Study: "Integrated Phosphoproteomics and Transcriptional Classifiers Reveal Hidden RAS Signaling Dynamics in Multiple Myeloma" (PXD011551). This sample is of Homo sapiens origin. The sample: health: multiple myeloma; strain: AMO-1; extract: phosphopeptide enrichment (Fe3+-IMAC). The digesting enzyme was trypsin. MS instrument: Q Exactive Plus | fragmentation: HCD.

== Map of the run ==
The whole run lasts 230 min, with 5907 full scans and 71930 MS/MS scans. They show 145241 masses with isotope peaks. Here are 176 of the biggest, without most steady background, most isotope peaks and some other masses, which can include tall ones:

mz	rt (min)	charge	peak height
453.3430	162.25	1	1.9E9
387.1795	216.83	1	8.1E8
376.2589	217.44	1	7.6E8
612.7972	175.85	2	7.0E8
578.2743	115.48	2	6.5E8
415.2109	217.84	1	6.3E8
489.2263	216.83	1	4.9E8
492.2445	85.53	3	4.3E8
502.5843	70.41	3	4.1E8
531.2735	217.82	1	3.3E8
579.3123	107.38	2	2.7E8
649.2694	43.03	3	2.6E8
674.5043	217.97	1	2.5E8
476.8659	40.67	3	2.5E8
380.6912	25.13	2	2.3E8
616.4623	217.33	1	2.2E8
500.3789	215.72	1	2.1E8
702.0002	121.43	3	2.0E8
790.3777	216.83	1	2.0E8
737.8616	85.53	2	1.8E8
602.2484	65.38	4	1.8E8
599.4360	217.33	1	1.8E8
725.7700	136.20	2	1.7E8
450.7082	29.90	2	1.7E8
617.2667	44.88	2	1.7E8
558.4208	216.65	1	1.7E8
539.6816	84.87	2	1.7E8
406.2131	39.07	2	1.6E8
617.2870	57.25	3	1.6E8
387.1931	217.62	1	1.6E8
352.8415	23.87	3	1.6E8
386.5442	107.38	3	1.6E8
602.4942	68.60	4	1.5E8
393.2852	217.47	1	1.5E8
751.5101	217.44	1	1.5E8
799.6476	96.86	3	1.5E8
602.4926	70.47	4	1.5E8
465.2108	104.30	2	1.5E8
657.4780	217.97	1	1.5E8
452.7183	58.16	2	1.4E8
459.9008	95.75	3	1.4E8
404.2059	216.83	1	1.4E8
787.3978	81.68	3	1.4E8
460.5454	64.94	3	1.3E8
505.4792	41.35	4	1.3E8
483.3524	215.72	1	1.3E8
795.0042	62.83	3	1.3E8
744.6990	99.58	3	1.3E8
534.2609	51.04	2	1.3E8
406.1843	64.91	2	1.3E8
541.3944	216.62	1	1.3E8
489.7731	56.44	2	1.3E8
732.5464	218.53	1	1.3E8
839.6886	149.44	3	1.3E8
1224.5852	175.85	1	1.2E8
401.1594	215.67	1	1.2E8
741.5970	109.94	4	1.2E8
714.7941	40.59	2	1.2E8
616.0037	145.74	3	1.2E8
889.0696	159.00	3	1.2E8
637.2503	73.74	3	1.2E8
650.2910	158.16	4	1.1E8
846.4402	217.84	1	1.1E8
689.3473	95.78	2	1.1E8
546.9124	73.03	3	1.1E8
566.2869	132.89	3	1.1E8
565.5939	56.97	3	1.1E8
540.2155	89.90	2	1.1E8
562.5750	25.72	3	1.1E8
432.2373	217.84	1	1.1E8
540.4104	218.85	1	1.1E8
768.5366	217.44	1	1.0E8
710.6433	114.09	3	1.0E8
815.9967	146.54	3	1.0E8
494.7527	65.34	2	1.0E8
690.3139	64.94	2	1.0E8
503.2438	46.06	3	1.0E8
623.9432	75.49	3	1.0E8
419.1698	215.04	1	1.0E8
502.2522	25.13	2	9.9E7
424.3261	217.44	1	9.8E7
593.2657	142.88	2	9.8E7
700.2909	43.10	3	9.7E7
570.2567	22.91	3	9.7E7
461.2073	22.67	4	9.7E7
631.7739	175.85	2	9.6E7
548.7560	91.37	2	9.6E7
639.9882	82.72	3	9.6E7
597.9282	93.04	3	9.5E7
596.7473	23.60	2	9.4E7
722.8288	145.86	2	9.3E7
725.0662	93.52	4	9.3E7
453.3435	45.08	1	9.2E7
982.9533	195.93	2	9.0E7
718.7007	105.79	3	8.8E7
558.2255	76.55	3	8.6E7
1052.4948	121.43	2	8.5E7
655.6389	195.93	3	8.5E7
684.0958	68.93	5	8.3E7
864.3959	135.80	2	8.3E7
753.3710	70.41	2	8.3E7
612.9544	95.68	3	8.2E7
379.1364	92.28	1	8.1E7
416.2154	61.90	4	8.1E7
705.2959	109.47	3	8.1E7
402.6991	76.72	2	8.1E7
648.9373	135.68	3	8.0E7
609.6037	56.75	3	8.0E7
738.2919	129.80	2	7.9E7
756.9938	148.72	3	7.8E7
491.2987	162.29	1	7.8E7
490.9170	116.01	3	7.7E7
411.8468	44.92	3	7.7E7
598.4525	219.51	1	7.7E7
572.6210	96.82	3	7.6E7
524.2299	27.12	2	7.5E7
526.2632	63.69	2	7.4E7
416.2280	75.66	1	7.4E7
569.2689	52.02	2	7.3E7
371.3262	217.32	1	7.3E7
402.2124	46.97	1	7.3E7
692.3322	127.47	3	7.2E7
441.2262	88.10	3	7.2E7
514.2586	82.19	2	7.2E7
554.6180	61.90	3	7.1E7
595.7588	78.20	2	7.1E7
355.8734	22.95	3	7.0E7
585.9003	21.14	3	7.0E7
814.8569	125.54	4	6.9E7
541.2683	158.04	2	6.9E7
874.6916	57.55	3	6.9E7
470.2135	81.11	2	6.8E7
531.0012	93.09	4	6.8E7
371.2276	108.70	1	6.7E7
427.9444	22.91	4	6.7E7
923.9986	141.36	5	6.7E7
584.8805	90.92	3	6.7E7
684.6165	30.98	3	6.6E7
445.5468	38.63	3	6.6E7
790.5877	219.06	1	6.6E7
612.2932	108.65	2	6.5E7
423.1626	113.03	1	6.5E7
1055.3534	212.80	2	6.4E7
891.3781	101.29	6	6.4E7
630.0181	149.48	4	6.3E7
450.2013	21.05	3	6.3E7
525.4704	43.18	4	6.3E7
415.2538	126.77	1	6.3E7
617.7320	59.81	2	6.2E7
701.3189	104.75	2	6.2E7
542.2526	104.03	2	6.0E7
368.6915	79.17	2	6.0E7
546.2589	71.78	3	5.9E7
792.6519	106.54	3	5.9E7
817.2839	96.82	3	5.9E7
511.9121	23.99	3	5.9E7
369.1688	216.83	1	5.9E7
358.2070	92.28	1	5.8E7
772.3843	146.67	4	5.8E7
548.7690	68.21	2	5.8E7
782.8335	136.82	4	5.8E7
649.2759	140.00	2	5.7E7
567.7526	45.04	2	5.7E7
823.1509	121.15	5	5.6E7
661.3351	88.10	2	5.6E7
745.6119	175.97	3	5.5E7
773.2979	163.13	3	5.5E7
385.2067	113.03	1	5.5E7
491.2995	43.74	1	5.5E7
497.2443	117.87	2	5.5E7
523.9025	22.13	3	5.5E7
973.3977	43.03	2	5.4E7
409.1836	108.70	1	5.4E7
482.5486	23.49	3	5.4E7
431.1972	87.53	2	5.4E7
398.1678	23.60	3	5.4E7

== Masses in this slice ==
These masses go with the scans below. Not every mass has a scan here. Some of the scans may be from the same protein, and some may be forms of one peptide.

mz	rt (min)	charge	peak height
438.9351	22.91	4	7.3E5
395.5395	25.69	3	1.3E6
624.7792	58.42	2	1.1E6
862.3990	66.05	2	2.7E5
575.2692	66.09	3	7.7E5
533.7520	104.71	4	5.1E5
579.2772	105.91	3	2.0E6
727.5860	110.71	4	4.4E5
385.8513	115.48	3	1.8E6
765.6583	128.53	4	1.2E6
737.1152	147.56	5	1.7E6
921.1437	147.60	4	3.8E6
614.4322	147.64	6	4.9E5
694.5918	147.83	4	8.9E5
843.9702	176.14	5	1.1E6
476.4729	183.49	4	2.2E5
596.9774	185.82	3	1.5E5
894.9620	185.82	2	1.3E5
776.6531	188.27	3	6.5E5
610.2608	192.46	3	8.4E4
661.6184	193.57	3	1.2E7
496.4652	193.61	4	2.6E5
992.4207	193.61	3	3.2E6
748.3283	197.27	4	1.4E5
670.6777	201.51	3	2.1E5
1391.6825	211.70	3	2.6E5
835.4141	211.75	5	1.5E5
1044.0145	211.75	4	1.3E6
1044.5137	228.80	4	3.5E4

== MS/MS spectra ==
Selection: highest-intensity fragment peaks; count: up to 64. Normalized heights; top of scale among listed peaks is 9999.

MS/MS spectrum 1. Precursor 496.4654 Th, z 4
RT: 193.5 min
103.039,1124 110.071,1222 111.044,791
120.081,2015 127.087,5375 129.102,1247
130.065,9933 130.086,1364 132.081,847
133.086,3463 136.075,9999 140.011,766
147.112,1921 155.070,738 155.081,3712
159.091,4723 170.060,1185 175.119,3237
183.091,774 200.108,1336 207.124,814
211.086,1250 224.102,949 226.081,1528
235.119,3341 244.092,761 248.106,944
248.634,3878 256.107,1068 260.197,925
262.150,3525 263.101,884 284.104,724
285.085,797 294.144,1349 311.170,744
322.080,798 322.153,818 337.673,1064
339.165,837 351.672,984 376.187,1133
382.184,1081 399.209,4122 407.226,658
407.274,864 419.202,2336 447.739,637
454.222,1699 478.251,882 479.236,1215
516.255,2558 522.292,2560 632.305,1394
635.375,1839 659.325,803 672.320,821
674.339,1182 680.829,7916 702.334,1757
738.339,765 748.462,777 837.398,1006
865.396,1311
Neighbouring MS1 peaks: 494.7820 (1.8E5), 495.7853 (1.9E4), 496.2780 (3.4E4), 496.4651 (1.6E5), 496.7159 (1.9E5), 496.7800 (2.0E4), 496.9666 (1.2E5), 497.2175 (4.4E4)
Sequences that fit:
#1 GPS[Phospho]WDPFRDWYPHSR: 99%
Source protein: Heat shock protein beta-1 (HSPB1, P04792)
Interpreted peaks:
mz,ion
136.075,Y immonium
680.829,y10++
127.087,a2
159.091,W immonium
399.209,y3
248.634,y4++
155.081,b2
262.150,y2
235.119,internal PH
175.119,y1
516.255,internal DPFR
419.202,internal FRD
120.081,F immonium
702.334,internal PFRDW
454.222,y10+++
632.305,y9++
200.108,y3++
865.396,internal PFRDWY
110.071,H immonium
479.236,y4-NH3
382.184,y3-NH3
224.102,b3-H3PO4
478.251,y4-H2O
672.320,y10-NH3++
322.153,internal PHS
207.124,internal PH-CO
659.325,y5
322.080,b3
738.339,y11++

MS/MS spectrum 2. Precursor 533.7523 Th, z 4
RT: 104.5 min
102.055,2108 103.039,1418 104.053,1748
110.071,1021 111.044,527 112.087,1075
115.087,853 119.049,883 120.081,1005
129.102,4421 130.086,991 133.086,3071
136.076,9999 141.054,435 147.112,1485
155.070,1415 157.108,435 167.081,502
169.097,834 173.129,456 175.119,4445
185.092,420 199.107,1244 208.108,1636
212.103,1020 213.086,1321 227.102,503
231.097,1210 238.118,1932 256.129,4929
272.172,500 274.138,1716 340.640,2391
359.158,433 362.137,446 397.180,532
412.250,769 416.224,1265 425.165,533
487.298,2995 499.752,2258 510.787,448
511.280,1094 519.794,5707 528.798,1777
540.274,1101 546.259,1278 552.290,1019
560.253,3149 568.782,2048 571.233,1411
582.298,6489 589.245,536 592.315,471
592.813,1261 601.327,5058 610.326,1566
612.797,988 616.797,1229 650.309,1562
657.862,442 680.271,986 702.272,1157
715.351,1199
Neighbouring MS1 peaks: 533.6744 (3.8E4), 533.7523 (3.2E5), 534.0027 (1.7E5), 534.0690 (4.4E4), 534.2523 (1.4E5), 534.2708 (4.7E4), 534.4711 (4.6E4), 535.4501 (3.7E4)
Sequences that fit:
#1 QTETEMLYGSAPRT[Phospho]PSKR: 80%
#2 QTETEMLYGS[Phospho]APRTPSKR: 15%
Source protein: Protein regulator of cytokinesis 1 (PRC1, O43663)
Interpreted peaks (best match):
mz,ion
136.076,Y immonium
519.794,y10-H3PO4++
601.327,y11-H3PO4++
256.129,internal SAP
175.119,y1
487.298,y4
102.055,E immonium
568.782,y10++
238.118,internal SAP-H2O
104.053,M immonium
650.309,y11++
571.233,b5-H2O
213.086,b2-NH3
702.272,b6-H2O
540.274,y9++
112.087,R-NH3 immonium
212.103,b2-H2O
412.250,y7-H3PO4++
589.245,b5
362.137,internal TEM
657.862,y12-H3PO4++
157.108,y1-H2O
359.158,b3

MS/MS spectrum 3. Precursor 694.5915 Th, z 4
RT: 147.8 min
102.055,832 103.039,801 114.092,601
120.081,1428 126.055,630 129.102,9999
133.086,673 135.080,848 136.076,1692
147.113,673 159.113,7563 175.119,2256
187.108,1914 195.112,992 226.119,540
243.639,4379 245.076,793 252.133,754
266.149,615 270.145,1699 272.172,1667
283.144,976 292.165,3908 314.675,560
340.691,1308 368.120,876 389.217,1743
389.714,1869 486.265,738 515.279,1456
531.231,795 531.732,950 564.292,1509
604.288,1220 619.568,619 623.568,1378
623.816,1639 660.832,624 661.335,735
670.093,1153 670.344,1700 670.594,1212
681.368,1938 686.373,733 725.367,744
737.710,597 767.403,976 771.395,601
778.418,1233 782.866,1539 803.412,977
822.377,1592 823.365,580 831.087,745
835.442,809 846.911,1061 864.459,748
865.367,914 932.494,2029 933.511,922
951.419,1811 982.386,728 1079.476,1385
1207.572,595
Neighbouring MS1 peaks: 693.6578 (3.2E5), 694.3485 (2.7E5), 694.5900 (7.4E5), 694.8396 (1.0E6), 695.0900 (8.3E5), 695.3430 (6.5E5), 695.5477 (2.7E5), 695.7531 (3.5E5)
Sequences that fit:
#1 AKAADRLPN[Deamidated]LS[Phospho]SPSAEGPPGPPSGPAPR: 65%
#2 AKAADRLPNLSS[Phospho]PSAEGPPGPPSGPAPR selected as M+1: 15%
#3 AKAADRLPNLS[Phospho]SPSAEGPPGPPSGPAPR selected as M+1: 5%
Source protein: Target of Myb1 membrane trafficking protein (TOM1, O60784)
Interpreted peaks (best match):
mz,ion
175.119,y1
932.494,y10
681.368,y7
389.714,y8++
670.344,precursor-H3PO4++++ M+1
272.172,y2
515.279,y11++
778.418,y8
670.594,precursor-H3PO4++++ M+2
670.093,precursor-H3PO4++++
102.055,E immonium
835.442,y9

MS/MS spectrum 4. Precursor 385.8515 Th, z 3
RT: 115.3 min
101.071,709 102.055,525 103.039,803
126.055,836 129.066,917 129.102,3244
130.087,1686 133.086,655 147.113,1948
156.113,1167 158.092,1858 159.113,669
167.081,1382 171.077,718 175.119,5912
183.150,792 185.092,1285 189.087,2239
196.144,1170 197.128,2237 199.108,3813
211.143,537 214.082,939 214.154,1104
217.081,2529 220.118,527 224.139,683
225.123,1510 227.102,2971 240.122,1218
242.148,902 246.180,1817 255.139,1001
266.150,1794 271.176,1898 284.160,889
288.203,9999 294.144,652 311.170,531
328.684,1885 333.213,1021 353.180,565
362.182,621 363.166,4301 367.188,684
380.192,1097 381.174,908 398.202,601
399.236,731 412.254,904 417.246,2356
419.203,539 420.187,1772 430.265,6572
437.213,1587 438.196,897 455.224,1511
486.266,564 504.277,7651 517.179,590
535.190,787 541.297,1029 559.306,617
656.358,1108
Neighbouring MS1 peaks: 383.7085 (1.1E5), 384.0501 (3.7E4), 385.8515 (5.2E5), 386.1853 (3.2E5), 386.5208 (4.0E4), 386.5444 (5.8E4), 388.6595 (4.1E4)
Sequences that fit:
#1 QLS[Phospho]SGVSEIR: 70%
#2 QLSS[Phospho]GVSEIR: 30%
Source protein: Heat shock protein beta-1 (HSPB1, P04792)
Interpreted peaks (best match):
mz,ion
288.203,y2
504.277,y4
175.119,y1
417.246,y3
271.176,y2-NH3
158.092,y1-NH3
455.224,b5-H3PO4
225.123,b2-NH3
214.154,a2
242.148,b2
535.190,b5-H2O
399.236,y3-H2O
101.071,a1
224.139,b2-H2O
398.202,b4-H3PO4
486.266,y4-H2O
311.170,b3-H3PO4
102.055,E immonium

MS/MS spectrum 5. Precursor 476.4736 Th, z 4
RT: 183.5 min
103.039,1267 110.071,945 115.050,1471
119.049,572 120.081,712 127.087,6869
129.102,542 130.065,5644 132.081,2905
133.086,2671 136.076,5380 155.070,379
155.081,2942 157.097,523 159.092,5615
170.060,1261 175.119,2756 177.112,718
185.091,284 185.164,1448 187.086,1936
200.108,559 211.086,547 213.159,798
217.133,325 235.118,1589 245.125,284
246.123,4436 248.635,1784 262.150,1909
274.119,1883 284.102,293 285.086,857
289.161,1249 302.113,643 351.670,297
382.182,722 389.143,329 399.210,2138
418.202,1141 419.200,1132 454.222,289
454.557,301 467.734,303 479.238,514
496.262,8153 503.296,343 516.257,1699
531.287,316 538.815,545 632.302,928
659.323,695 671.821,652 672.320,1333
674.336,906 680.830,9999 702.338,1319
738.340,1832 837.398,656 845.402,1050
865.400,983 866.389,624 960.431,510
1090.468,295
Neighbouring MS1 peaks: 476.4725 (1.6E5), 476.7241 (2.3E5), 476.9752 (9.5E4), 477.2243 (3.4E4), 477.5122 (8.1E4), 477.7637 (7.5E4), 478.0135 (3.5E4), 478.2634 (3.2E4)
Against scan 1, the neutral mass is about 79.97 Da lighter. Shared peaks include that scan's y3, y3++, y4++, y5, y9++, y10++, y10+++ and y11++.
Sequences that fit:
#1 GPSWDPFRDWYPHSR: 99%
Source protein: Heat shock protein beta-1 (HSPB1, P04792)
Interpreted peaks:
mz,ion
680.830,y10++
496.262,y4
127.087,a2
159.092,W immonium
136.076,Y immonium
246.123,internal SW-CO
155.081,b2
175.119,y1
399.210,y3
262.150,y2
274.119,internal SW
738.340,y11++
248.635,y4++
516.257,internal DPFR
235.118,internal PH
672.320,y10-NH3++
702.338,internal PFRDW
419.200,internal FRD
845.402,y6
865.400,internal PFRDWY
110.071,H immonium
632.302,y9++
382.182,y3-NH3
120.081,F immonium
659.323,y5
671.821,y10-H2O++
302.113,internal WD
866.389,y13-NH3++
200.108,y3++
157.097,internal PS-CO
479.238,y4-NH3
960.431,y7
389.143,internal SWD
454.557,y10+++ M+1
454.222,y10+++
185.091,internal PS
245.125,y2-NH3

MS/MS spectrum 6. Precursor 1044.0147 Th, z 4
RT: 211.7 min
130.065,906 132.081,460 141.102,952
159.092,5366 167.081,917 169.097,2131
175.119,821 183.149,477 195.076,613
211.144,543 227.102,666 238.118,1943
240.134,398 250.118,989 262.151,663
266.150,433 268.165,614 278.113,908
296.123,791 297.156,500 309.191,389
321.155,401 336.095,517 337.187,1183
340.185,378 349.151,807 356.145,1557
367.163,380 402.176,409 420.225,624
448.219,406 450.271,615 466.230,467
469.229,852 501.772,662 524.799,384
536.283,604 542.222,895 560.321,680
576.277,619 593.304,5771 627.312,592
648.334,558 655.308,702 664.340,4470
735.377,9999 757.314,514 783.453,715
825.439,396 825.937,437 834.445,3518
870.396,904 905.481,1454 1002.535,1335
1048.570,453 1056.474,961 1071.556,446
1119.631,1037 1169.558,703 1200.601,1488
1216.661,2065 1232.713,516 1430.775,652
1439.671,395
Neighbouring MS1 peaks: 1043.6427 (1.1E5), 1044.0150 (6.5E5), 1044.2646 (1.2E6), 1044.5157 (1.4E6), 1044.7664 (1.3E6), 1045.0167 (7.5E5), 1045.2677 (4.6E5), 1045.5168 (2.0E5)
Sequences that fit:
#1 LPEEWSQWLGGSSWPGYVRPLPPAAIES[Phospho]PAVAAPAYSR: 99%
Source protein: Heat shock protein beta-1 (HSPB1, P04792)
Interpreted peaks:
mz,ion
735.377,y7
593.304,y5
159.092,W immonium
664.340,y6
834.445,y8
169.097,internal PA
1216.661,y24-H3PO4++
356.145,internal PEE
1200.601,y12-H3PO4
905.481,y9
1002.535,y10
337.187,internal PPAA
1056.474,b8
141.102,internal PA-CO
870.396,b7
542.222,internal PEEW
469.229,b4
175.119,y1
1169.558,b9
655.308,b5
227.102,internal PE
262.151,y2
501.772,y10++
576.277,y5-NH3
450.271,internal PPAAI
268.165,internal PAV
536.283,y11-H3PO4++
627.312,a5
211.144,b2
336.095,internal S[Phospho]PA
757.314,internal PEEWSQ
297.156,y5++
183.149,a2
1071.556,y11-H3PO4
825.937,y17-H3PO4++ M+1
266.150,internal PPA
402.176,internal WSQ
240.134,internal PAA
825.439,y17-H3PO4++
340.185,b3

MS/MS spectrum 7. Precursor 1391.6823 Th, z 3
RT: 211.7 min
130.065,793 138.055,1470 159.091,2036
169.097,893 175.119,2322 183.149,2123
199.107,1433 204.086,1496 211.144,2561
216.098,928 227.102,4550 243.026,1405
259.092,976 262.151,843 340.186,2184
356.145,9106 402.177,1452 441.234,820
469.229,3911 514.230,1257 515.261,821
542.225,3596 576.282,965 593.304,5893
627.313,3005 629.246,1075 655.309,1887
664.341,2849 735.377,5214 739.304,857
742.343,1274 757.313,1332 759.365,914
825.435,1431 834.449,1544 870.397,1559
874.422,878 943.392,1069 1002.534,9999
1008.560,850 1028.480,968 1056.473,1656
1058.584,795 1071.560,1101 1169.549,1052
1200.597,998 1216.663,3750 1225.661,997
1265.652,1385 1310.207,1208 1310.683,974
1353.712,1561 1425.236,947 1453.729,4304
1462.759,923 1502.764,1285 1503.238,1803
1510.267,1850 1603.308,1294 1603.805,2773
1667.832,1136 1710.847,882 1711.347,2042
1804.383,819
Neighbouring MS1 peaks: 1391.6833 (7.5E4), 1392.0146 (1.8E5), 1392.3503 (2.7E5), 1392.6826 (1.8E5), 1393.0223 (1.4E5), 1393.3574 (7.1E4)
The same neutral mass as scan 6, at another charge and at about the same time. The peaks in common include scan 6's b8, y1, y2, y5, y6, y7, y8 and y10.
Sequences that fit:
#1 LPEEWSQWLGGSSWPGYVRPLPPAAIES[Phospho]PAVAAPAYSR: 99%
Source protein: Heat shock protein beta-1 (HSPB1, P04792)
Interpreted peaks:
mz,ion
1002.534,y10
356.145,internal PEE
593.304,y5
735.377,y7
227.102,internal PE
469.229,b4
1216.663,y24-H3PO4++
542.225,internal PEEW
627.313,a5
664.341,y6
211.144,b2
175.119,y1
340.186,b3
183.149,a2
159.091,W immonium
655.309,b5
1056.473,b8
870.397,b7
834.449,y8
402.177,internal WSQ
199.107,internal PE-CO
825.435,y17-H3PO4++
1265.652,y24++
757.313,internal PEEWSQ
1502.764,b27++
742.343,b6
1071.560,y11-H3PO4
1200.597,y12-H3PO4
259.092,internal EE
1028.480,a8
576.282,y5-NH3
1425.236,y28-H3PO4++
216.098,internal SQ
169.097,internal PA
874.422,y17++
1008.560,y20-H3PO4++
262.151,y2
515.261,internal SQWL
441.234,a4

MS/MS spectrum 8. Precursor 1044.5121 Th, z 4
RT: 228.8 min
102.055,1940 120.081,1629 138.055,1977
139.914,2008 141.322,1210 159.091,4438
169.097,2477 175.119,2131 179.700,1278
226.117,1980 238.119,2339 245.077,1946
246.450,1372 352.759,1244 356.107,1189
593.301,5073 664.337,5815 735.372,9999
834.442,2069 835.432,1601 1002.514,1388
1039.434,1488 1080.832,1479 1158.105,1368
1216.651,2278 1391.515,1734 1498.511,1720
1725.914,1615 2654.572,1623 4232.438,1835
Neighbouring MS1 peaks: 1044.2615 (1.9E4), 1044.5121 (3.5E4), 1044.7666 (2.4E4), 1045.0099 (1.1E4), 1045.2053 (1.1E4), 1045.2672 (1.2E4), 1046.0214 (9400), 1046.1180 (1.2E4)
Sequences that fit:
#1 LPEEWSQWLGGSSWPGYVRPLPPAAIES[Phospho]PAVAAPAYSR selected as M+2: 60%
Source protein: Heat shock protein beta-1 (HSPB1, P04792), if the peptide is right
Interpreted peaks:
mz,ion
735.372,y7
664.337,y6
593.301,y5
159.091,W immonium
169.097,internal PA
1216.651,y24-H3PO4++
175.119,y1
834.442,y8
102.055,E immonium

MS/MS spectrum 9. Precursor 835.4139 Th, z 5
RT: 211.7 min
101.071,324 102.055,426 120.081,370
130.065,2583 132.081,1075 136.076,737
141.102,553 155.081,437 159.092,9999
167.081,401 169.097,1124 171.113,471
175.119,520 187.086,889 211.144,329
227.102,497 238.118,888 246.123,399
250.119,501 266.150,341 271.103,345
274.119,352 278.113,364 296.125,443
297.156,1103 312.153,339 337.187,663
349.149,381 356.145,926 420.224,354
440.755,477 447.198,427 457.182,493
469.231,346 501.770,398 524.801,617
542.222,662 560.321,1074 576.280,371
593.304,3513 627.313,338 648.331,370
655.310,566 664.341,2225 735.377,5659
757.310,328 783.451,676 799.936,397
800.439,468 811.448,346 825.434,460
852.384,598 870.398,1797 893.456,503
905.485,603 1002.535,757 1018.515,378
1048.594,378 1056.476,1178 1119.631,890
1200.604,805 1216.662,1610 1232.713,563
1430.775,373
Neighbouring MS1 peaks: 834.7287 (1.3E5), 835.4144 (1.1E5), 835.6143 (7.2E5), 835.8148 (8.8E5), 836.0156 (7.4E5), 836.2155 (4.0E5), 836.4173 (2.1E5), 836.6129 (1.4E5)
The same neutral mass as scan 6, at another charge and at about the same time. Recurring here: scan 6's y1, y5, y5++, y6, y7, y9, y10 and y10++.
Sequences that fit:
#1 LPEEWSQWLGGSSWPGYVRPLPPAAIES[Phospho]PAVAAPAYSR: 90%
Source protein: Heat shock protein beta-1 (HSPB1, P04792)
Interpreted peaks:
mz,ion
159.092,W immonium
735.377,y7
593.304,y5
664.341,y6
870.398,b7
1216.662,y24-H3PO4++
1056.476,b8
169.097,internal PA
297.156,y5++
356.145,internal PEE
1200.604,y12-H3PO4
1002.535,y10
136.076,Y immonium
337.187,internal PPAA
542.222,internal PEEW
905.485,y9
852.384,b7-H2O
655.310,b5
141.102,internal PA-CO
175.119,y1
227.102,internal PE
171.113,internal LG
825.434,y17-H3PO4++
155.081,internal PG
102.055,E immonium
246.123,internal WS-CO
501.770,y10++
576.280,y5-NH3
274.119,internal WS
469.231,b4
266.150,internal PPA
627.313,a5
211.144,b2
757.310,internal PEEWSQ
101.071,Q immonium

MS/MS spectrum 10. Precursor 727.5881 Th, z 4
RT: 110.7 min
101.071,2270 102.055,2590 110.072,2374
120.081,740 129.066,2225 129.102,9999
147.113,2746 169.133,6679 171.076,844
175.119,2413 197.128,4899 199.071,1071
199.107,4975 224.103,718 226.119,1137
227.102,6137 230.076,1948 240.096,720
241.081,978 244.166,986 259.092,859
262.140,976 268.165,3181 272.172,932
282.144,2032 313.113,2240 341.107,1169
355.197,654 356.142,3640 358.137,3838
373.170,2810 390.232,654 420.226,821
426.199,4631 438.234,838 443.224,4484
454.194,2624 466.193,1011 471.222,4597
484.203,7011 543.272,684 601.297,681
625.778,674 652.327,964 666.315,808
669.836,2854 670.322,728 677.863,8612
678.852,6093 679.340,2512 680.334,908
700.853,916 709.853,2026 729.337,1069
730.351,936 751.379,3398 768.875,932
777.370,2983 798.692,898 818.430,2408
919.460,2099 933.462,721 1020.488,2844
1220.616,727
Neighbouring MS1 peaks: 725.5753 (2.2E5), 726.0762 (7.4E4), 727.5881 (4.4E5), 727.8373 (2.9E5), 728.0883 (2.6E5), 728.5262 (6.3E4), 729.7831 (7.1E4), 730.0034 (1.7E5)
Sequences that fit:
#1 AGDNIPEEQPVAST[Phospho]PTTVSDGENKKDK: 55%
#2 AGDNIPEEQPVASTPT[Phospho]TVSDGENKKDK: 25%
#3 AGDNIPEEQPVASTPTT[Phospho]VSDGENKKDK: 5%
Source protein: Thioredoxin-related transmembrane protein 2 (TMX2, Q9Y320)
Interpreted peaks (best match):
mz,ion
129.102,y1-H2O
484.203,internal PEEQ
471.222,b5
443.224,a5
358.137,b4
356.142,internal PEE
751.379,y14-H3PO4++
268.165,internal PVA
1020.488,y9
147.113,y1
454.194,b5-NH3
102.055,E immonium
818.430,y7
101.071,a2
129.066,b2
709.853,y13++
341.107,b4-NH3
262.140,y2
652.327,y12-H2O++
700.853,y13-H2O++
1220.616,y11
933.462,y8
355.197,internal PVAS
390.232,y3

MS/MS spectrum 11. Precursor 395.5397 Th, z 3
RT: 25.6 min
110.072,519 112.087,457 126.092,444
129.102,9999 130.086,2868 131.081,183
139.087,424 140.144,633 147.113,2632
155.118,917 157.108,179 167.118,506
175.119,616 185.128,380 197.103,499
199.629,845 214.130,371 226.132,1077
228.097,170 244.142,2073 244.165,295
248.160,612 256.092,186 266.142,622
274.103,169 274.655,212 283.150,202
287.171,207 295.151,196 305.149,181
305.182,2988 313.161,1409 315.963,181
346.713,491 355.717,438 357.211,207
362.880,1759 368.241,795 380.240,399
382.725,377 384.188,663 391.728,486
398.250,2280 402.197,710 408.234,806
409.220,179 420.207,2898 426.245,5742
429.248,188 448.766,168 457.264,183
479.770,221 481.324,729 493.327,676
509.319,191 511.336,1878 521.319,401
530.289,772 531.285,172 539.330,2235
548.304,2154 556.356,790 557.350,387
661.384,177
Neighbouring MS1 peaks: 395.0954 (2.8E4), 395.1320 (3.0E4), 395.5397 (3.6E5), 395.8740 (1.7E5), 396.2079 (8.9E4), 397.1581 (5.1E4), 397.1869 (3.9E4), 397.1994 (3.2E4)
Sequences that fit:
#1 RSS[Phospho]IIKDGTK: 70%
#2 RS[Phospho]SIIKDGTK: 25%
Source protein: Inactive phospholipase C-like protein 2 (PLCL2, Q9UPR0)
Interpreted peaks (best match):
mz,ion
129.102,y1-H2O
426.245,b4-H3PO4
305.182,y3
420.207,y4
130.086,y1-NH3
147.113,y1
539.330,b5-H3PO4
548.304,y5
244.142,b2
362.880,precursor-H3PO4+++
313.161,b3-H3PO4
226.132,b2-H2O
530.289,y5-H2O
402.197,y4-H2O
266.142,y5-NH3++
248.160,y2
391.728,b7-H3PO4++
112.087,R-NH3 immonium
274.655,y5++
287.171,y3-H2O
357.211,internal IKD
256.092,internal DGT-H2O
661.384,y6
274.103,internal DGT

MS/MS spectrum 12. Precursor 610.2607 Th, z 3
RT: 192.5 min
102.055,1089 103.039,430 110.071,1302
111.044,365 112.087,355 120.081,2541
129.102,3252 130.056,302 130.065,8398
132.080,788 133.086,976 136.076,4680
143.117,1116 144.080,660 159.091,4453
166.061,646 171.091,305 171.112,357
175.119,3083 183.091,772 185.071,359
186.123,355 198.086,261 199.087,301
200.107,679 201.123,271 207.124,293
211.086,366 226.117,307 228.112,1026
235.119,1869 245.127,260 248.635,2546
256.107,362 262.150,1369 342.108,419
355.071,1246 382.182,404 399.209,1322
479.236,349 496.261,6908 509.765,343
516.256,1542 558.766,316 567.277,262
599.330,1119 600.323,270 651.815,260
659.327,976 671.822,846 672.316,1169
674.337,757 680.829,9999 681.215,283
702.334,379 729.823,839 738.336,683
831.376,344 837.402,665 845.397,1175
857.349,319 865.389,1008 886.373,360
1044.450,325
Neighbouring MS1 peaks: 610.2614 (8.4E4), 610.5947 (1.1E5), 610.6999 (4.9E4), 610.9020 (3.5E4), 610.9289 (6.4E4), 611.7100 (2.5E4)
Against scan 1, the neutral mass is about 154.07 Da lighter. Shared peaks include that scan's y1, y2, y3, y3++, y4++, y5, y10++ and y11++.
Sequences that fit:
#1 S[Phospho]WDPFRDWYPHSR: 99%
Source protein: Heat shock protein beta-1 (HSPB1, P04792)
Interpreted peaks:
mz,ion
680.829,y10++
496.261,y4
136.076,Y immonium
159.091,W immonium
175.119,y1
248.635,y4++
120.081,F immonium
235.119,internal PH
516.256,internal DPFR
262.150,y2
399.209,y3
110.071,H immonium
845.397,y6
672.316,y10-NH3++
659.327,y5
671.822,y10-H2O++
729.823,y11-NH3++
738.336,y11++
200.107,y3++
382.182,y3-NH3
702.334,internal PFRDW
256.107,b2-H3PO4
886.373,b7-H3PO4
112.087,R-NH3 immonium
479.236,y4-NH3
831.376,y12++
558.766,y8++
207.124,internal PH-CO
245.127,y2-NH3

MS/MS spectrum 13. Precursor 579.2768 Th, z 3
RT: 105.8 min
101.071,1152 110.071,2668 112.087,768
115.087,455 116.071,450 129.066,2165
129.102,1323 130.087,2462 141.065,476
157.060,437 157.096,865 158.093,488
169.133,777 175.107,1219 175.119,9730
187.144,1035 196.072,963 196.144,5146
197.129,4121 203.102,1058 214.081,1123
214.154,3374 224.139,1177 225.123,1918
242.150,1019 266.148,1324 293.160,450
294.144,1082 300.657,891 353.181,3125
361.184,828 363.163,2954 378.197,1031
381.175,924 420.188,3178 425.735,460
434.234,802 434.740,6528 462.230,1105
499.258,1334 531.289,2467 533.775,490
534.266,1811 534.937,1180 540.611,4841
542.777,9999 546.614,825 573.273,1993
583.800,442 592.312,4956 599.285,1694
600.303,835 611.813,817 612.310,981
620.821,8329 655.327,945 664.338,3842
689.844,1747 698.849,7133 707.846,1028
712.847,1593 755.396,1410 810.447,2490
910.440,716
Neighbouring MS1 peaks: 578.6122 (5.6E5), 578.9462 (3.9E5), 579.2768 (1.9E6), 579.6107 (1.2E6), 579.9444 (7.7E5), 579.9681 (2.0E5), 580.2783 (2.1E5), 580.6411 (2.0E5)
Sequences that fit:
#1 QLS[Phospho]SGVSEIRHTADR: 90%
#2 QLSS[Phospho]GVSEIRHTADR: 5%
Source protein: Heat shock protein beta-1 (HSPB1, P04792)
Interpreted peaks (best match):
mz,ion
542.777,y9++
175.119,y1
620.821,y11++
698.849,y13-H3PO4++
434.740,y7++
592.312,y10++
664.338,y12++
214.154,a2
110.071,H immonium
573.273,precursor-H2O+++
225.123,b2-NH3
534.266,y9-NH3++
599.285,y5
755.396,y6
499.258,y8++
129.102,internal GV-CO
224.139,b2-H2O
101.071,a1
462.230,y4
378.197,y6++
242.150,b2
612.310,y11-NH3++
655.327,y12-H2O++
157.096,internal GV
361.184,y3
546.614,precursor-H3PO4+++
611.813,y11-H2O++
112.087,R-NH3 immonium
533.775,y9-H2O++
158.093,y1-NH3
425.735,y7-H2O++
583.800,y10-NH3++

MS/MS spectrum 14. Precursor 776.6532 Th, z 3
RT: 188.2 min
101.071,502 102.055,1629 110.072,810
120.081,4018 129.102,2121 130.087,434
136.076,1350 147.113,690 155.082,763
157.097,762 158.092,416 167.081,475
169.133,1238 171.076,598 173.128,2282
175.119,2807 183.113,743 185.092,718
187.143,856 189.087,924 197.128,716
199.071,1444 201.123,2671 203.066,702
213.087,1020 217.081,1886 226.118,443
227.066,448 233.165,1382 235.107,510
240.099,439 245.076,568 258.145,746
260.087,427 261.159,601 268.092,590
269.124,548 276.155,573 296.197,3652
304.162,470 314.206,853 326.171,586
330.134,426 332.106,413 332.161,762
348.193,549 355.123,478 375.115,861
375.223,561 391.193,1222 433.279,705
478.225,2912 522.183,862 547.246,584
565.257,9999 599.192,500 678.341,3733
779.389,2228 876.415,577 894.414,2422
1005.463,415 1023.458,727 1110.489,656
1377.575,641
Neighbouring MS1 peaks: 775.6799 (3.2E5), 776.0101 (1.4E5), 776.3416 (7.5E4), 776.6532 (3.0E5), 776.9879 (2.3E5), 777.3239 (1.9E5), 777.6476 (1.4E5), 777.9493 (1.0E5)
Sequences that fit:
#1 LSLFSDGDSS[Phospho]ESEDTLSSSER: 45%
#2 LSLFSDGDS[Phospho]SESEDTLSSSER: 35%
#3 LSLFS[Phospho]DGDSSESEDTLSSSER: 15%
Source protein: Serine/threonine-protein kinase VRK3 (VRK3, Q8IV63)
Interpreted peaks (best match):
mz,ion
565.257,y5
120.081,F immonium
678.341,y6
296.197,b3-H2O
478.225,y4
175.119,y1
201.123,b2
894.414,y8
173.128,a2
779.389,y7
217.081,internal ES
102.055,E immonium
199.071,internal ES-H2O
233.165,internal LF-CO
391.193,y3
189.087,internal ES-CO
375.115,internal SDGD
314.206,b3
183.113,b2-H2O
1023.458,y9
203.066,internal SD
1110.489,y10
261.159,internal LF
547.246,y5-H2O
245.076,internal ED
348.193,internal SLF
235.107,internal FS
304.162,y2
227.066,internal ED-H2O
260.087,internal SDG
158.092,y1-NH3
332.106,internal SED

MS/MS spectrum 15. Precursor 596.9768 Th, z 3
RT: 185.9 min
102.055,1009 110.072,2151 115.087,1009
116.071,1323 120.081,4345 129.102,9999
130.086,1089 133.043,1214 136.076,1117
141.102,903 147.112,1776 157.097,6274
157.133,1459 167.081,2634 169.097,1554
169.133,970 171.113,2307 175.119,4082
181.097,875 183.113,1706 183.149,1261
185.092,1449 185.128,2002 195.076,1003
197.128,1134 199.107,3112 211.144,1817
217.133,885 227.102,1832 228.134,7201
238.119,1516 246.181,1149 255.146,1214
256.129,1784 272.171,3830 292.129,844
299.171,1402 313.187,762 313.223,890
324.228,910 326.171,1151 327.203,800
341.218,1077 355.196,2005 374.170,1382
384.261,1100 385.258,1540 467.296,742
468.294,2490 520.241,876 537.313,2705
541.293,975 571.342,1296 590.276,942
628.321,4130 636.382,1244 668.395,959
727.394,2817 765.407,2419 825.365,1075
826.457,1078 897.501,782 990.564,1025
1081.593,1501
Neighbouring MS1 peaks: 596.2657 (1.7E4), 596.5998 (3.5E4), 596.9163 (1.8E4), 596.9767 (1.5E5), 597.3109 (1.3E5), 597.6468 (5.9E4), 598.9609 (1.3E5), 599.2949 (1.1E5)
Sequences that fit:
#1 GVALAPTPSAVVC[Carbamidomethyl]T[Phospho]LPR: 99%
Source protein: Inactive phospholipase C-like protein 2 (PLCL2, Q9UPR0)
Interpreted peaks:
mz,ion
129.102,a2
228.134,b3
157.097,b2
628.321,y5-H3PO4
175.119,y1
272.171,y2
199.107,internal PT
727.394,y6-H3PO4
167.081,internal PS-H2O
468.294,y4-H3PO4
171.113,internal VA
355.196,internal PSAV
185.128,internal AL
211.144,internal LP
256.129,internal PSA
169.097,internal AP
385.258,y3
238.119,internal PSA-H2O
157.133,internal AL-CO
185.092,internal PS
183.149,internal LP-CO
255.146,y2-NH3
133.043,C(cam) immonium
826.457,y7-H3PO4
341.218,b4
825.365,y6
541.293,y10-H3PO4++
141.102,internal AP-CO
313.223,a4
181.097,internal PT-H2O
897.501,y8-H3PO4

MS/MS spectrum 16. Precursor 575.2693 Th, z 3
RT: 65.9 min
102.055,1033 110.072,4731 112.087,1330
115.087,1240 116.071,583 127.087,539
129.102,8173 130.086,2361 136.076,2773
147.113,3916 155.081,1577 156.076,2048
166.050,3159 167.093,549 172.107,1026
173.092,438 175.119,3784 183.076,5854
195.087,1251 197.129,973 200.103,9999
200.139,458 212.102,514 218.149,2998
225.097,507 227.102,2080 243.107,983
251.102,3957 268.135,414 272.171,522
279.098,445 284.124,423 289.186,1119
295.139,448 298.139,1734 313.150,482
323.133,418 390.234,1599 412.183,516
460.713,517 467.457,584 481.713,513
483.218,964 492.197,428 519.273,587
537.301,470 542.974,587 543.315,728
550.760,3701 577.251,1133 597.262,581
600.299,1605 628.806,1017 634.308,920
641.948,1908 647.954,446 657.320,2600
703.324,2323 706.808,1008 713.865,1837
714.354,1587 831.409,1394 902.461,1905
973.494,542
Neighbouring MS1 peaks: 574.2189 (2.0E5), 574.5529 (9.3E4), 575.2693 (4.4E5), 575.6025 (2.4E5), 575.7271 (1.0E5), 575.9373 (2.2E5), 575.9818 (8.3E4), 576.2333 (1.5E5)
Sequences that fit:
#1 AQLGGPEAAKS[Phospho]DETAAK: 99%
Source protein: Heat shock protein beta-1 (HSPB1, P04792)
Interpreted peaks:
mz,ion
200.103,b2
129.102,y1-H2O
183.076,b2-NH3
147.113,y1
218.149,y2
657.320,y14-H3PO4++
130.086,y1-NH3
703.324,y7-H3PO4
227.102,internal PE
902.461,y9-H3PO4
713.865,y15-H3PO4++
298.139,internal PEA
600.299,y12-H3PO4++
390.234,y4
155.081,internal GP
289.186,y3
102.055,E immonium
172.107,a2
628.806,y13-H3PO4++
634.308,y6
519.273,y5
973.494,y10-H3PO4
127.087,internal GP-CO
212.102,internal GGP
200.139,y2-H2O
173.092,internal TA
284.124,internal GPE

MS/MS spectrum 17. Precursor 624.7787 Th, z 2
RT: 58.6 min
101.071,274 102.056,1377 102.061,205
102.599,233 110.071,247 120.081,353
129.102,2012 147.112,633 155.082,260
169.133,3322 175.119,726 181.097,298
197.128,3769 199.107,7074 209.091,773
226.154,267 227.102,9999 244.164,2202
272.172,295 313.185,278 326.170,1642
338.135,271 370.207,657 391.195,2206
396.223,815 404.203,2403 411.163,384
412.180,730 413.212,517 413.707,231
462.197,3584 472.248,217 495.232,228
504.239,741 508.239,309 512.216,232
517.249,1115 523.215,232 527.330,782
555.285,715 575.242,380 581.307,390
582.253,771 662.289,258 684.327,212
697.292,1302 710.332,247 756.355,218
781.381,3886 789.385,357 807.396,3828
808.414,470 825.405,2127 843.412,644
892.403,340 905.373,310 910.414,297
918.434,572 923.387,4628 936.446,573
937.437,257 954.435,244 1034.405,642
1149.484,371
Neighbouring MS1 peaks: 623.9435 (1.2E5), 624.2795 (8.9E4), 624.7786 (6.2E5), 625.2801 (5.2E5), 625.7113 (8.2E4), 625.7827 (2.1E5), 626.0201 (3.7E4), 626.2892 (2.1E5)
Sequences that fit:
#1 VPEPEGQTS[Phospho]PK: 98%
Source protein: PAN2-PAN3 deadenylation complex catalytic subunit PAN2 (PAN2, Q504Q3)
Interpreted peaks:
mz,ion
923.387,y8
197.128,b2
462.197,y8++
169.133,a2
244.164,y2
825.405,y8-H3PO4
129.102,y1-H2O
326.170,b3
102.056,E immonium
697.292,y6
412.180,internal PEGQ
1034.405,y9-H2O
147.112,y1
413.212,y8-H3PO4++
411.163,y3
575.242,y10++
1149.484,y10
905.373,y8-H2O
313.185,y3-H3PO4
101.071,Q immonium
226.154,y2-H2O
512.216,y4

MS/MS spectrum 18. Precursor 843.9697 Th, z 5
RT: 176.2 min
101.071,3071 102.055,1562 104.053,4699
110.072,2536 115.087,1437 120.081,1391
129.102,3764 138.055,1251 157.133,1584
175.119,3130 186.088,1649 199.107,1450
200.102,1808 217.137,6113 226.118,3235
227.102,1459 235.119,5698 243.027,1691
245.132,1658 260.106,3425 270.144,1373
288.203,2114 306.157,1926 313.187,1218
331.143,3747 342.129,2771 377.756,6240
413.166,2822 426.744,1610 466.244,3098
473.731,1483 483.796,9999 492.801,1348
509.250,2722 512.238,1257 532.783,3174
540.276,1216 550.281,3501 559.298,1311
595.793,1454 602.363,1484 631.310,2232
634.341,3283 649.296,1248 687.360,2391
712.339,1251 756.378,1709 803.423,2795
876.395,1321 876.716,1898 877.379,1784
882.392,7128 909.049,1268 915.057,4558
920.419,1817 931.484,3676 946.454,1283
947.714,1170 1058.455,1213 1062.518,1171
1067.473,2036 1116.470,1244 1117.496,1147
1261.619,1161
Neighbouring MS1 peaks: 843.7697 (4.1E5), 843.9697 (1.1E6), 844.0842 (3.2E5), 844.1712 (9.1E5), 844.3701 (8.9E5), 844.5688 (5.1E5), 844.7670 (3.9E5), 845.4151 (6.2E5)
Sequences that fit:
#1 MLPHAPGVQMQAIPEDAVHEDS[Phospho]GDEDGEDPDKRIS[Phospho]IR selected as M+1: 90%
Source protein: Histone deacetylase 2 (HDAC2, Q92769)
Interpreted peaks:
mz,ion
483.796,y8-H3PO4++
377.756,y6-H3PO4++
217.137,a2
235.119,internal PH
104.053,M immonium
331.143,internal MQA
931.484,b9
550.281,b5
260.106,internal QM
634.341,y11-H3PO4++
226.118,internal APG
532.783,y8++
175.119,y1
466.244,b9++
101.071,Q immonium
413.166,internal PEDA
803.423,b8
342.129,internal PED
110.072,H immonium
631.310,b12++
288.203,y2
306.157,internal PHA
200.102,internal QA
756.378,y13-H3PO4++
245.132,b2
426.744,y6++
102.055,E immonium
227.102,internal PE
595.793,b11++
199.107,internal PE-CO
559.298,internal PHAPGV
512.238,internal PEDAV
649.296,internal PEDAVH
1116.470,y19-H3PO4++
313.187,internal QAI
1062.518,b10
947.714,y24+++
1261.619,b12

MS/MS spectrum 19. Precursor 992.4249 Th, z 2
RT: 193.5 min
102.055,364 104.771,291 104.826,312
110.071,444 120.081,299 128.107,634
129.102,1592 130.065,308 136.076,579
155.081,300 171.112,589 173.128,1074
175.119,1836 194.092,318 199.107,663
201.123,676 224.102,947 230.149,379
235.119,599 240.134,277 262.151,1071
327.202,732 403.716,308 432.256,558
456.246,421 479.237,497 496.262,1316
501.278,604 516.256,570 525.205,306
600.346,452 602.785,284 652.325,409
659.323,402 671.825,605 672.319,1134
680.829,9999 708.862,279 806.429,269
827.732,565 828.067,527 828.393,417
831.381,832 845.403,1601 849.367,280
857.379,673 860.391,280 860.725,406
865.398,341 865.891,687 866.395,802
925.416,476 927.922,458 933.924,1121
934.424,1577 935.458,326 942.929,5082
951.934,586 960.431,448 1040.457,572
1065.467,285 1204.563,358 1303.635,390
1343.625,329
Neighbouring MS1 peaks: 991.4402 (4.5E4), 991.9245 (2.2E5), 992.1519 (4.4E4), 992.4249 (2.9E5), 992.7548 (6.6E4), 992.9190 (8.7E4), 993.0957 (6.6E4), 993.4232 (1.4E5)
Sequences that fit:
#1 GPS[Phospho]WDPFRDWYPHSR selected as M+1: 99%
Source protein: Heat shock protein beta-1 (HSPB1, P04792)
Interpreted peaks:
mz,ion
680.829,y10++
942.929,precursor-H3PO4++
175.119,y1
845.403,y6
496.262,y4
672.319,y10-NH3++
262.151,y2
224.102,b3-H3PO4
831.381,y12++
866.395,y13-H3PO4++ M+1
865.891,y13-H3PO4++
671.825,y10-H2O++
235.119,internal PH
136.076,Y immonium
1040.457,b9-H3PO4
516.256,internal DPFR
479.237,y4-NH3
960.431,y7
110.071,H immonium
659.323,y5
865.398,internal PFRDWY
1343.625,y10-NH3
525.205,b5-H3PO4
155.081,b2
120.081,F immonium

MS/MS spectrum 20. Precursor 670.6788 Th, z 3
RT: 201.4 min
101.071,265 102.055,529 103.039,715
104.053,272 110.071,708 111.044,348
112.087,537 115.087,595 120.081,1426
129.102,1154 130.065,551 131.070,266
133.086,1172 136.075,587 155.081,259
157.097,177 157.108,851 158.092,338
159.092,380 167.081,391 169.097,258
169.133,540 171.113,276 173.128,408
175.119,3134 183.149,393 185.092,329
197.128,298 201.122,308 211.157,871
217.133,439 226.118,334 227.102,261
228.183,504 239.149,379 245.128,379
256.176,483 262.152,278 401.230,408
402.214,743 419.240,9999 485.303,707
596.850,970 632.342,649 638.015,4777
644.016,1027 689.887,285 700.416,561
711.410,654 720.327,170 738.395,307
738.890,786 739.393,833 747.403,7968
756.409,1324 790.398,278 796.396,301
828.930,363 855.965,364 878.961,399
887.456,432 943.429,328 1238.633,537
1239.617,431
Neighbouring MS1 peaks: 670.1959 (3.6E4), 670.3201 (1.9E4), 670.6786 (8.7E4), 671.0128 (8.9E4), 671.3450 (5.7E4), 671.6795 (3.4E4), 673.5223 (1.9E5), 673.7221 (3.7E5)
Sequences that fit:
#1 RVPFSLLRGPS[Phospho]WDPFR: 90%
Source protein: Heat shock protein beta-1 (HSPB1, P04792)
Interpreted peaks:
mz,ion
419.240,y3
747.403,b13-H3PO4++
638.015,precursor-H3PO4+++
175.119,y1
120.081,b2-NH3++
596.850,b11-H3PO4++
157.108,y1-H2O
402.214,y3-NH3
485.303,b8++
700.416,b6
169.133,internal VP-CO
112.087,R-NH3 immonium
228.183,a2
256.176,b2
217.133,internal PF-CO
173.128,internal SL-CO
401.230,y3-H2O
159.092,W immonium
239.149,b2-NH3
245.128,internal PF
828.930,y14-H3PO4++
158.092,y1-NH3
201.122,internal SL
796.396,b13++
197.128,internal VP
689.887,b12-H3PO4++
155.081,internal GP

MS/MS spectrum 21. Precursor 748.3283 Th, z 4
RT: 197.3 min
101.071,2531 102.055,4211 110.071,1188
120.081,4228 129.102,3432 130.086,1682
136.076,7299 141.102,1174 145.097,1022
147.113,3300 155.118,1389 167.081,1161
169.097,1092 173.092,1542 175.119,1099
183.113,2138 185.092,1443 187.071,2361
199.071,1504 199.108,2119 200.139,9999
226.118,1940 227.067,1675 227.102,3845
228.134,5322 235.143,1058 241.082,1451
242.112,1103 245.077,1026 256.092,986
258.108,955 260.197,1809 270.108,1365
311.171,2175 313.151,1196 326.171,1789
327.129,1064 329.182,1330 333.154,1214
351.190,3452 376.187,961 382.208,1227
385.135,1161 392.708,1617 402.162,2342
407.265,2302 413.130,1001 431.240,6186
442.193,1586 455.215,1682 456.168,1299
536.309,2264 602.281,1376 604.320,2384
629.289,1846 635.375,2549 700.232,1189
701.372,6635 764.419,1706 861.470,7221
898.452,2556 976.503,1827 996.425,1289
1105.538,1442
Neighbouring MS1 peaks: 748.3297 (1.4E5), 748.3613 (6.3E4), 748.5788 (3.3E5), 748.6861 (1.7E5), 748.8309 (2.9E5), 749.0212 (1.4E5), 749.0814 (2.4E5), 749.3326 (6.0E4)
Sequences that fit:
#1 NLTANDPS[Phospho]QEYVASEGEEDPEVEFLK: 45%
#2 NLTANDPSQEYVAS[Phospho]EGEEDPEVEFLK: 30%
#3 NLTANDPSQEY[Phospho]VASEGEEDPEVEFLK: 10%
Source protein: Corepressor interacting with RBPJ 1 (CIR1, Q86X95)
Interpreted peaks (best match):
mz,ion
200.139,a2
136.076,Y immonium
861.470,y7
431.240,y7++
228.134,b2
120.081,F immonium
102.055,E immonium
227.102,internal PE
129.102,y1-H2O
147.113,y1
635.375,y5
101.071,Q immonium
187.071,internal EG
402.162,internal TAND
407.265,y3
536.309,y4
311.171,b3-H2O
199.108,internal PE-CO
629.289,b6
976.503,y8
260.197,y2
326.171,internal PEV
764.419,y6
130.086,y1-NH3
455.215,internal PEVE
227.067,internal ED-H2O
173.092,internal TA
1105.538,y9
602.281,internal PEVEF
329.182,b3
382.208,b4-H2O
327.129,internal NDP
245.077,internal ED
145.097,internal TA-CO
376.187,internal VEF
258.108,internal QE

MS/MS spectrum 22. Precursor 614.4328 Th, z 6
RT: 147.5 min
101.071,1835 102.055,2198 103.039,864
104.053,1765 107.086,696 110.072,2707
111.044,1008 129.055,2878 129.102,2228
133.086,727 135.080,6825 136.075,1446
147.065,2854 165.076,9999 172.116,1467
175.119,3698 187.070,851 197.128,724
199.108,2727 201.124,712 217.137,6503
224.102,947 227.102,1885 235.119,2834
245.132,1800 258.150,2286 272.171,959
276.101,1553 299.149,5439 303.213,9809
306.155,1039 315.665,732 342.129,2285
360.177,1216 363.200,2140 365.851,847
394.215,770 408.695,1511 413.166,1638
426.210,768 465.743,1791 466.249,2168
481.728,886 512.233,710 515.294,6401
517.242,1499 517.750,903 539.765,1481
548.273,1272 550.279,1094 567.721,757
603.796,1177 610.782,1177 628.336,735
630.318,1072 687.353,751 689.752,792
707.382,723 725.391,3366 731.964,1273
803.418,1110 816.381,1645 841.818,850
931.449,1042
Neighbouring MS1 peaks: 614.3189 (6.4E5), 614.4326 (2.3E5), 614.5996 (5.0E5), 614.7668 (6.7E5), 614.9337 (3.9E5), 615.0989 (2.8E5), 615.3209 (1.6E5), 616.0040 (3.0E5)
Sequences that fit:
#1 MLPHAPGVQM[Oxidation]QAIPEDAVHEDS[Phospho]GDEDGEDPDKR: 90%
Source protein: Histone deacetylase 2 (HDAC2, Q92769)
Interpreted peaks:
mz,ion
303.213,y2
217.137,a2
515.294,y4
175.119,y1
110.072,H immonium
258.150,y4++
342.129,internal PED
102.055,E immonium
466.249,b9++
101.071,Q immonium
245.132,b2
104.053,M immonium
816.381,y7
413.166,internal PEDA
408.695,y7++
539.765,b10++
603.796,b11++
803.418,b8
550.279,b5
630.318,y5
306.155,internal PHA
841.818,y15-H3PO4++
315.665,y5++
512.233,internal PEDAV

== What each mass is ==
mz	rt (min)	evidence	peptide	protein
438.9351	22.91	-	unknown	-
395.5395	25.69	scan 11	RSS[Phospho]IIKDGTK (site uncertain)	PLCL2
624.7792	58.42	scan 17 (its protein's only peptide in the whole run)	VPEPEGQTS[Phospho]PK	PAN2 (rests on one peptide)
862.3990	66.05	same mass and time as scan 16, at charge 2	AQLGGPEAAKS[Phospho]DETAAK	HSPB1
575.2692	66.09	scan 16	AQLGGPEAAKS[Phospho]DETAAK	HSPB1
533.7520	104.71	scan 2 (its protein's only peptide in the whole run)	QTETEMLYGSAPRT[Phospho]PSKR (site uncertain)	PRC1 (rests on one peptide)
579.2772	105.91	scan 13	QLS[Phospho]SGVSEIRHTADR (site uncertain)	HSPB1
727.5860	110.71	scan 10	AGDNIPEEQPVAST[Phospho]PTTVSDGENKKDK (site uncertain)	TMX2
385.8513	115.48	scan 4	QLS[Phospho]SGVSEIR (site uncertain)	HSPB1
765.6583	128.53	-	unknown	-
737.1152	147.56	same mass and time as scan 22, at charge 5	MLPHAPGVQM[Oxidation]QAIPEDAVHEDS[Phospho]GDEDGEDPDKR	HDAC2
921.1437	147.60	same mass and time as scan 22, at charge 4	MLPHAPGVQM[Oxidation]QAIPEDAVHEDS[Phospho]GDEDGEDPDKR	HDAC2
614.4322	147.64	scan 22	MLPHAPGVQM[Oxidation]QAIPEDAVHEDS[Phospho]GDEDGEDPDKR	HDAC2
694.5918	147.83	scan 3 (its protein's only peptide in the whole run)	AKAADRLPN[Deamidated]LS[Phospho]SPSAEGPPGPPSGPAPR (modification uncertain)	TOM1 (rests on one peptide)
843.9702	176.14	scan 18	MLPHAPGVQMQAIPEDAVHEDS[Phospho]GDEDGEDPDKRIS[Phospho]IR selected as M+1	HDAC2
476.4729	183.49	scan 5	GPSWDPFRDWYPHSR	HSPB1
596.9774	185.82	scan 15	GVALAPTPSAVVC[Carbamidomethyl]T[Phospho]LPR	PLCL2
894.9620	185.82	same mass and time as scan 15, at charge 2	GVALAPTPSAVVC[Carbamidomethyl]T[Phospho]LPR	PLCL2
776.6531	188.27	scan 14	LSLFSDGDSS[Phospho]ESEDTLSSSER (site uncertain)	VRK3
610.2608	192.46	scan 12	S[Phospho]WDPFRDWYPHSR	HSPB1
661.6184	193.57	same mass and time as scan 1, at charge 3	GPS[Phospho]WDPFRDWYPHSR	HSPB1
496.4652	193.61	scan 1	GPS[Phospho]WDPFRDWYPHSR	HSPB1
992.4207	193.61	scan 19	GPS[Phospho]WDPFRDWYPHSR selected as M+1	HSPB1
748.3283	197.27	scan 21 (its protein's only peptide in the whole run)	NLTANDPS[Phospho]QEYVASEGEEDPEVEFLK (site uncertain)	CIR1 (rests on one peptide)
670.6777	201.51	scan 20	RVPFSLLRGPS[Phospho]WDPFR	HSPB1
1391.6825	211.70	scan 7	LPEEWSQWLGGSSWPGYVRPLPPAAIES[Phospho]PAVAAPAYSR	HSPB1
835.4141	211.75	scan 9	LPEEWSQWLGGSSWPGYVRPLPPAAIES[Phospho]PAVAAPAYSR	HSPB1
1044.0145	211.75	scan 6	LPEEWSQWLGGSSWPGYVRPLPPAAIES[Phospho]PAVAAPAYSR	HSPB1
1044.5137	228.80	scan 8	LPEEWSQWLGGSSWPGYVRPLPPAAIES[Phospho]PAVAAPAYSR selected as M+2 (uncertain)	HSPB1, if the peptide is right

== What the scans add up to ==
- Scans 1, 4, 5, 6, 7, 9, 12, 13, 16, 19 and 20: 7 peptides of Heat shock protein beta-1 (HSPB1, P04792). These scans cover residues 5-27, 38-75, 80-94 and 189-205 of its 205 residues. Scan 8 may belong here too.
- Scans 11 and 15: 2 peptides of Inactive phospholipase C-like protein 2 (PLCL2, Q9UPR0). These scans cover residues 78-94 and 104-113 of its 1127 residues.
- Scans 18 and 22: 2 peptides of Histone deacetylase 2 (HDAC2, Q92769). These scans cover residues 373-409 of its 488 residues.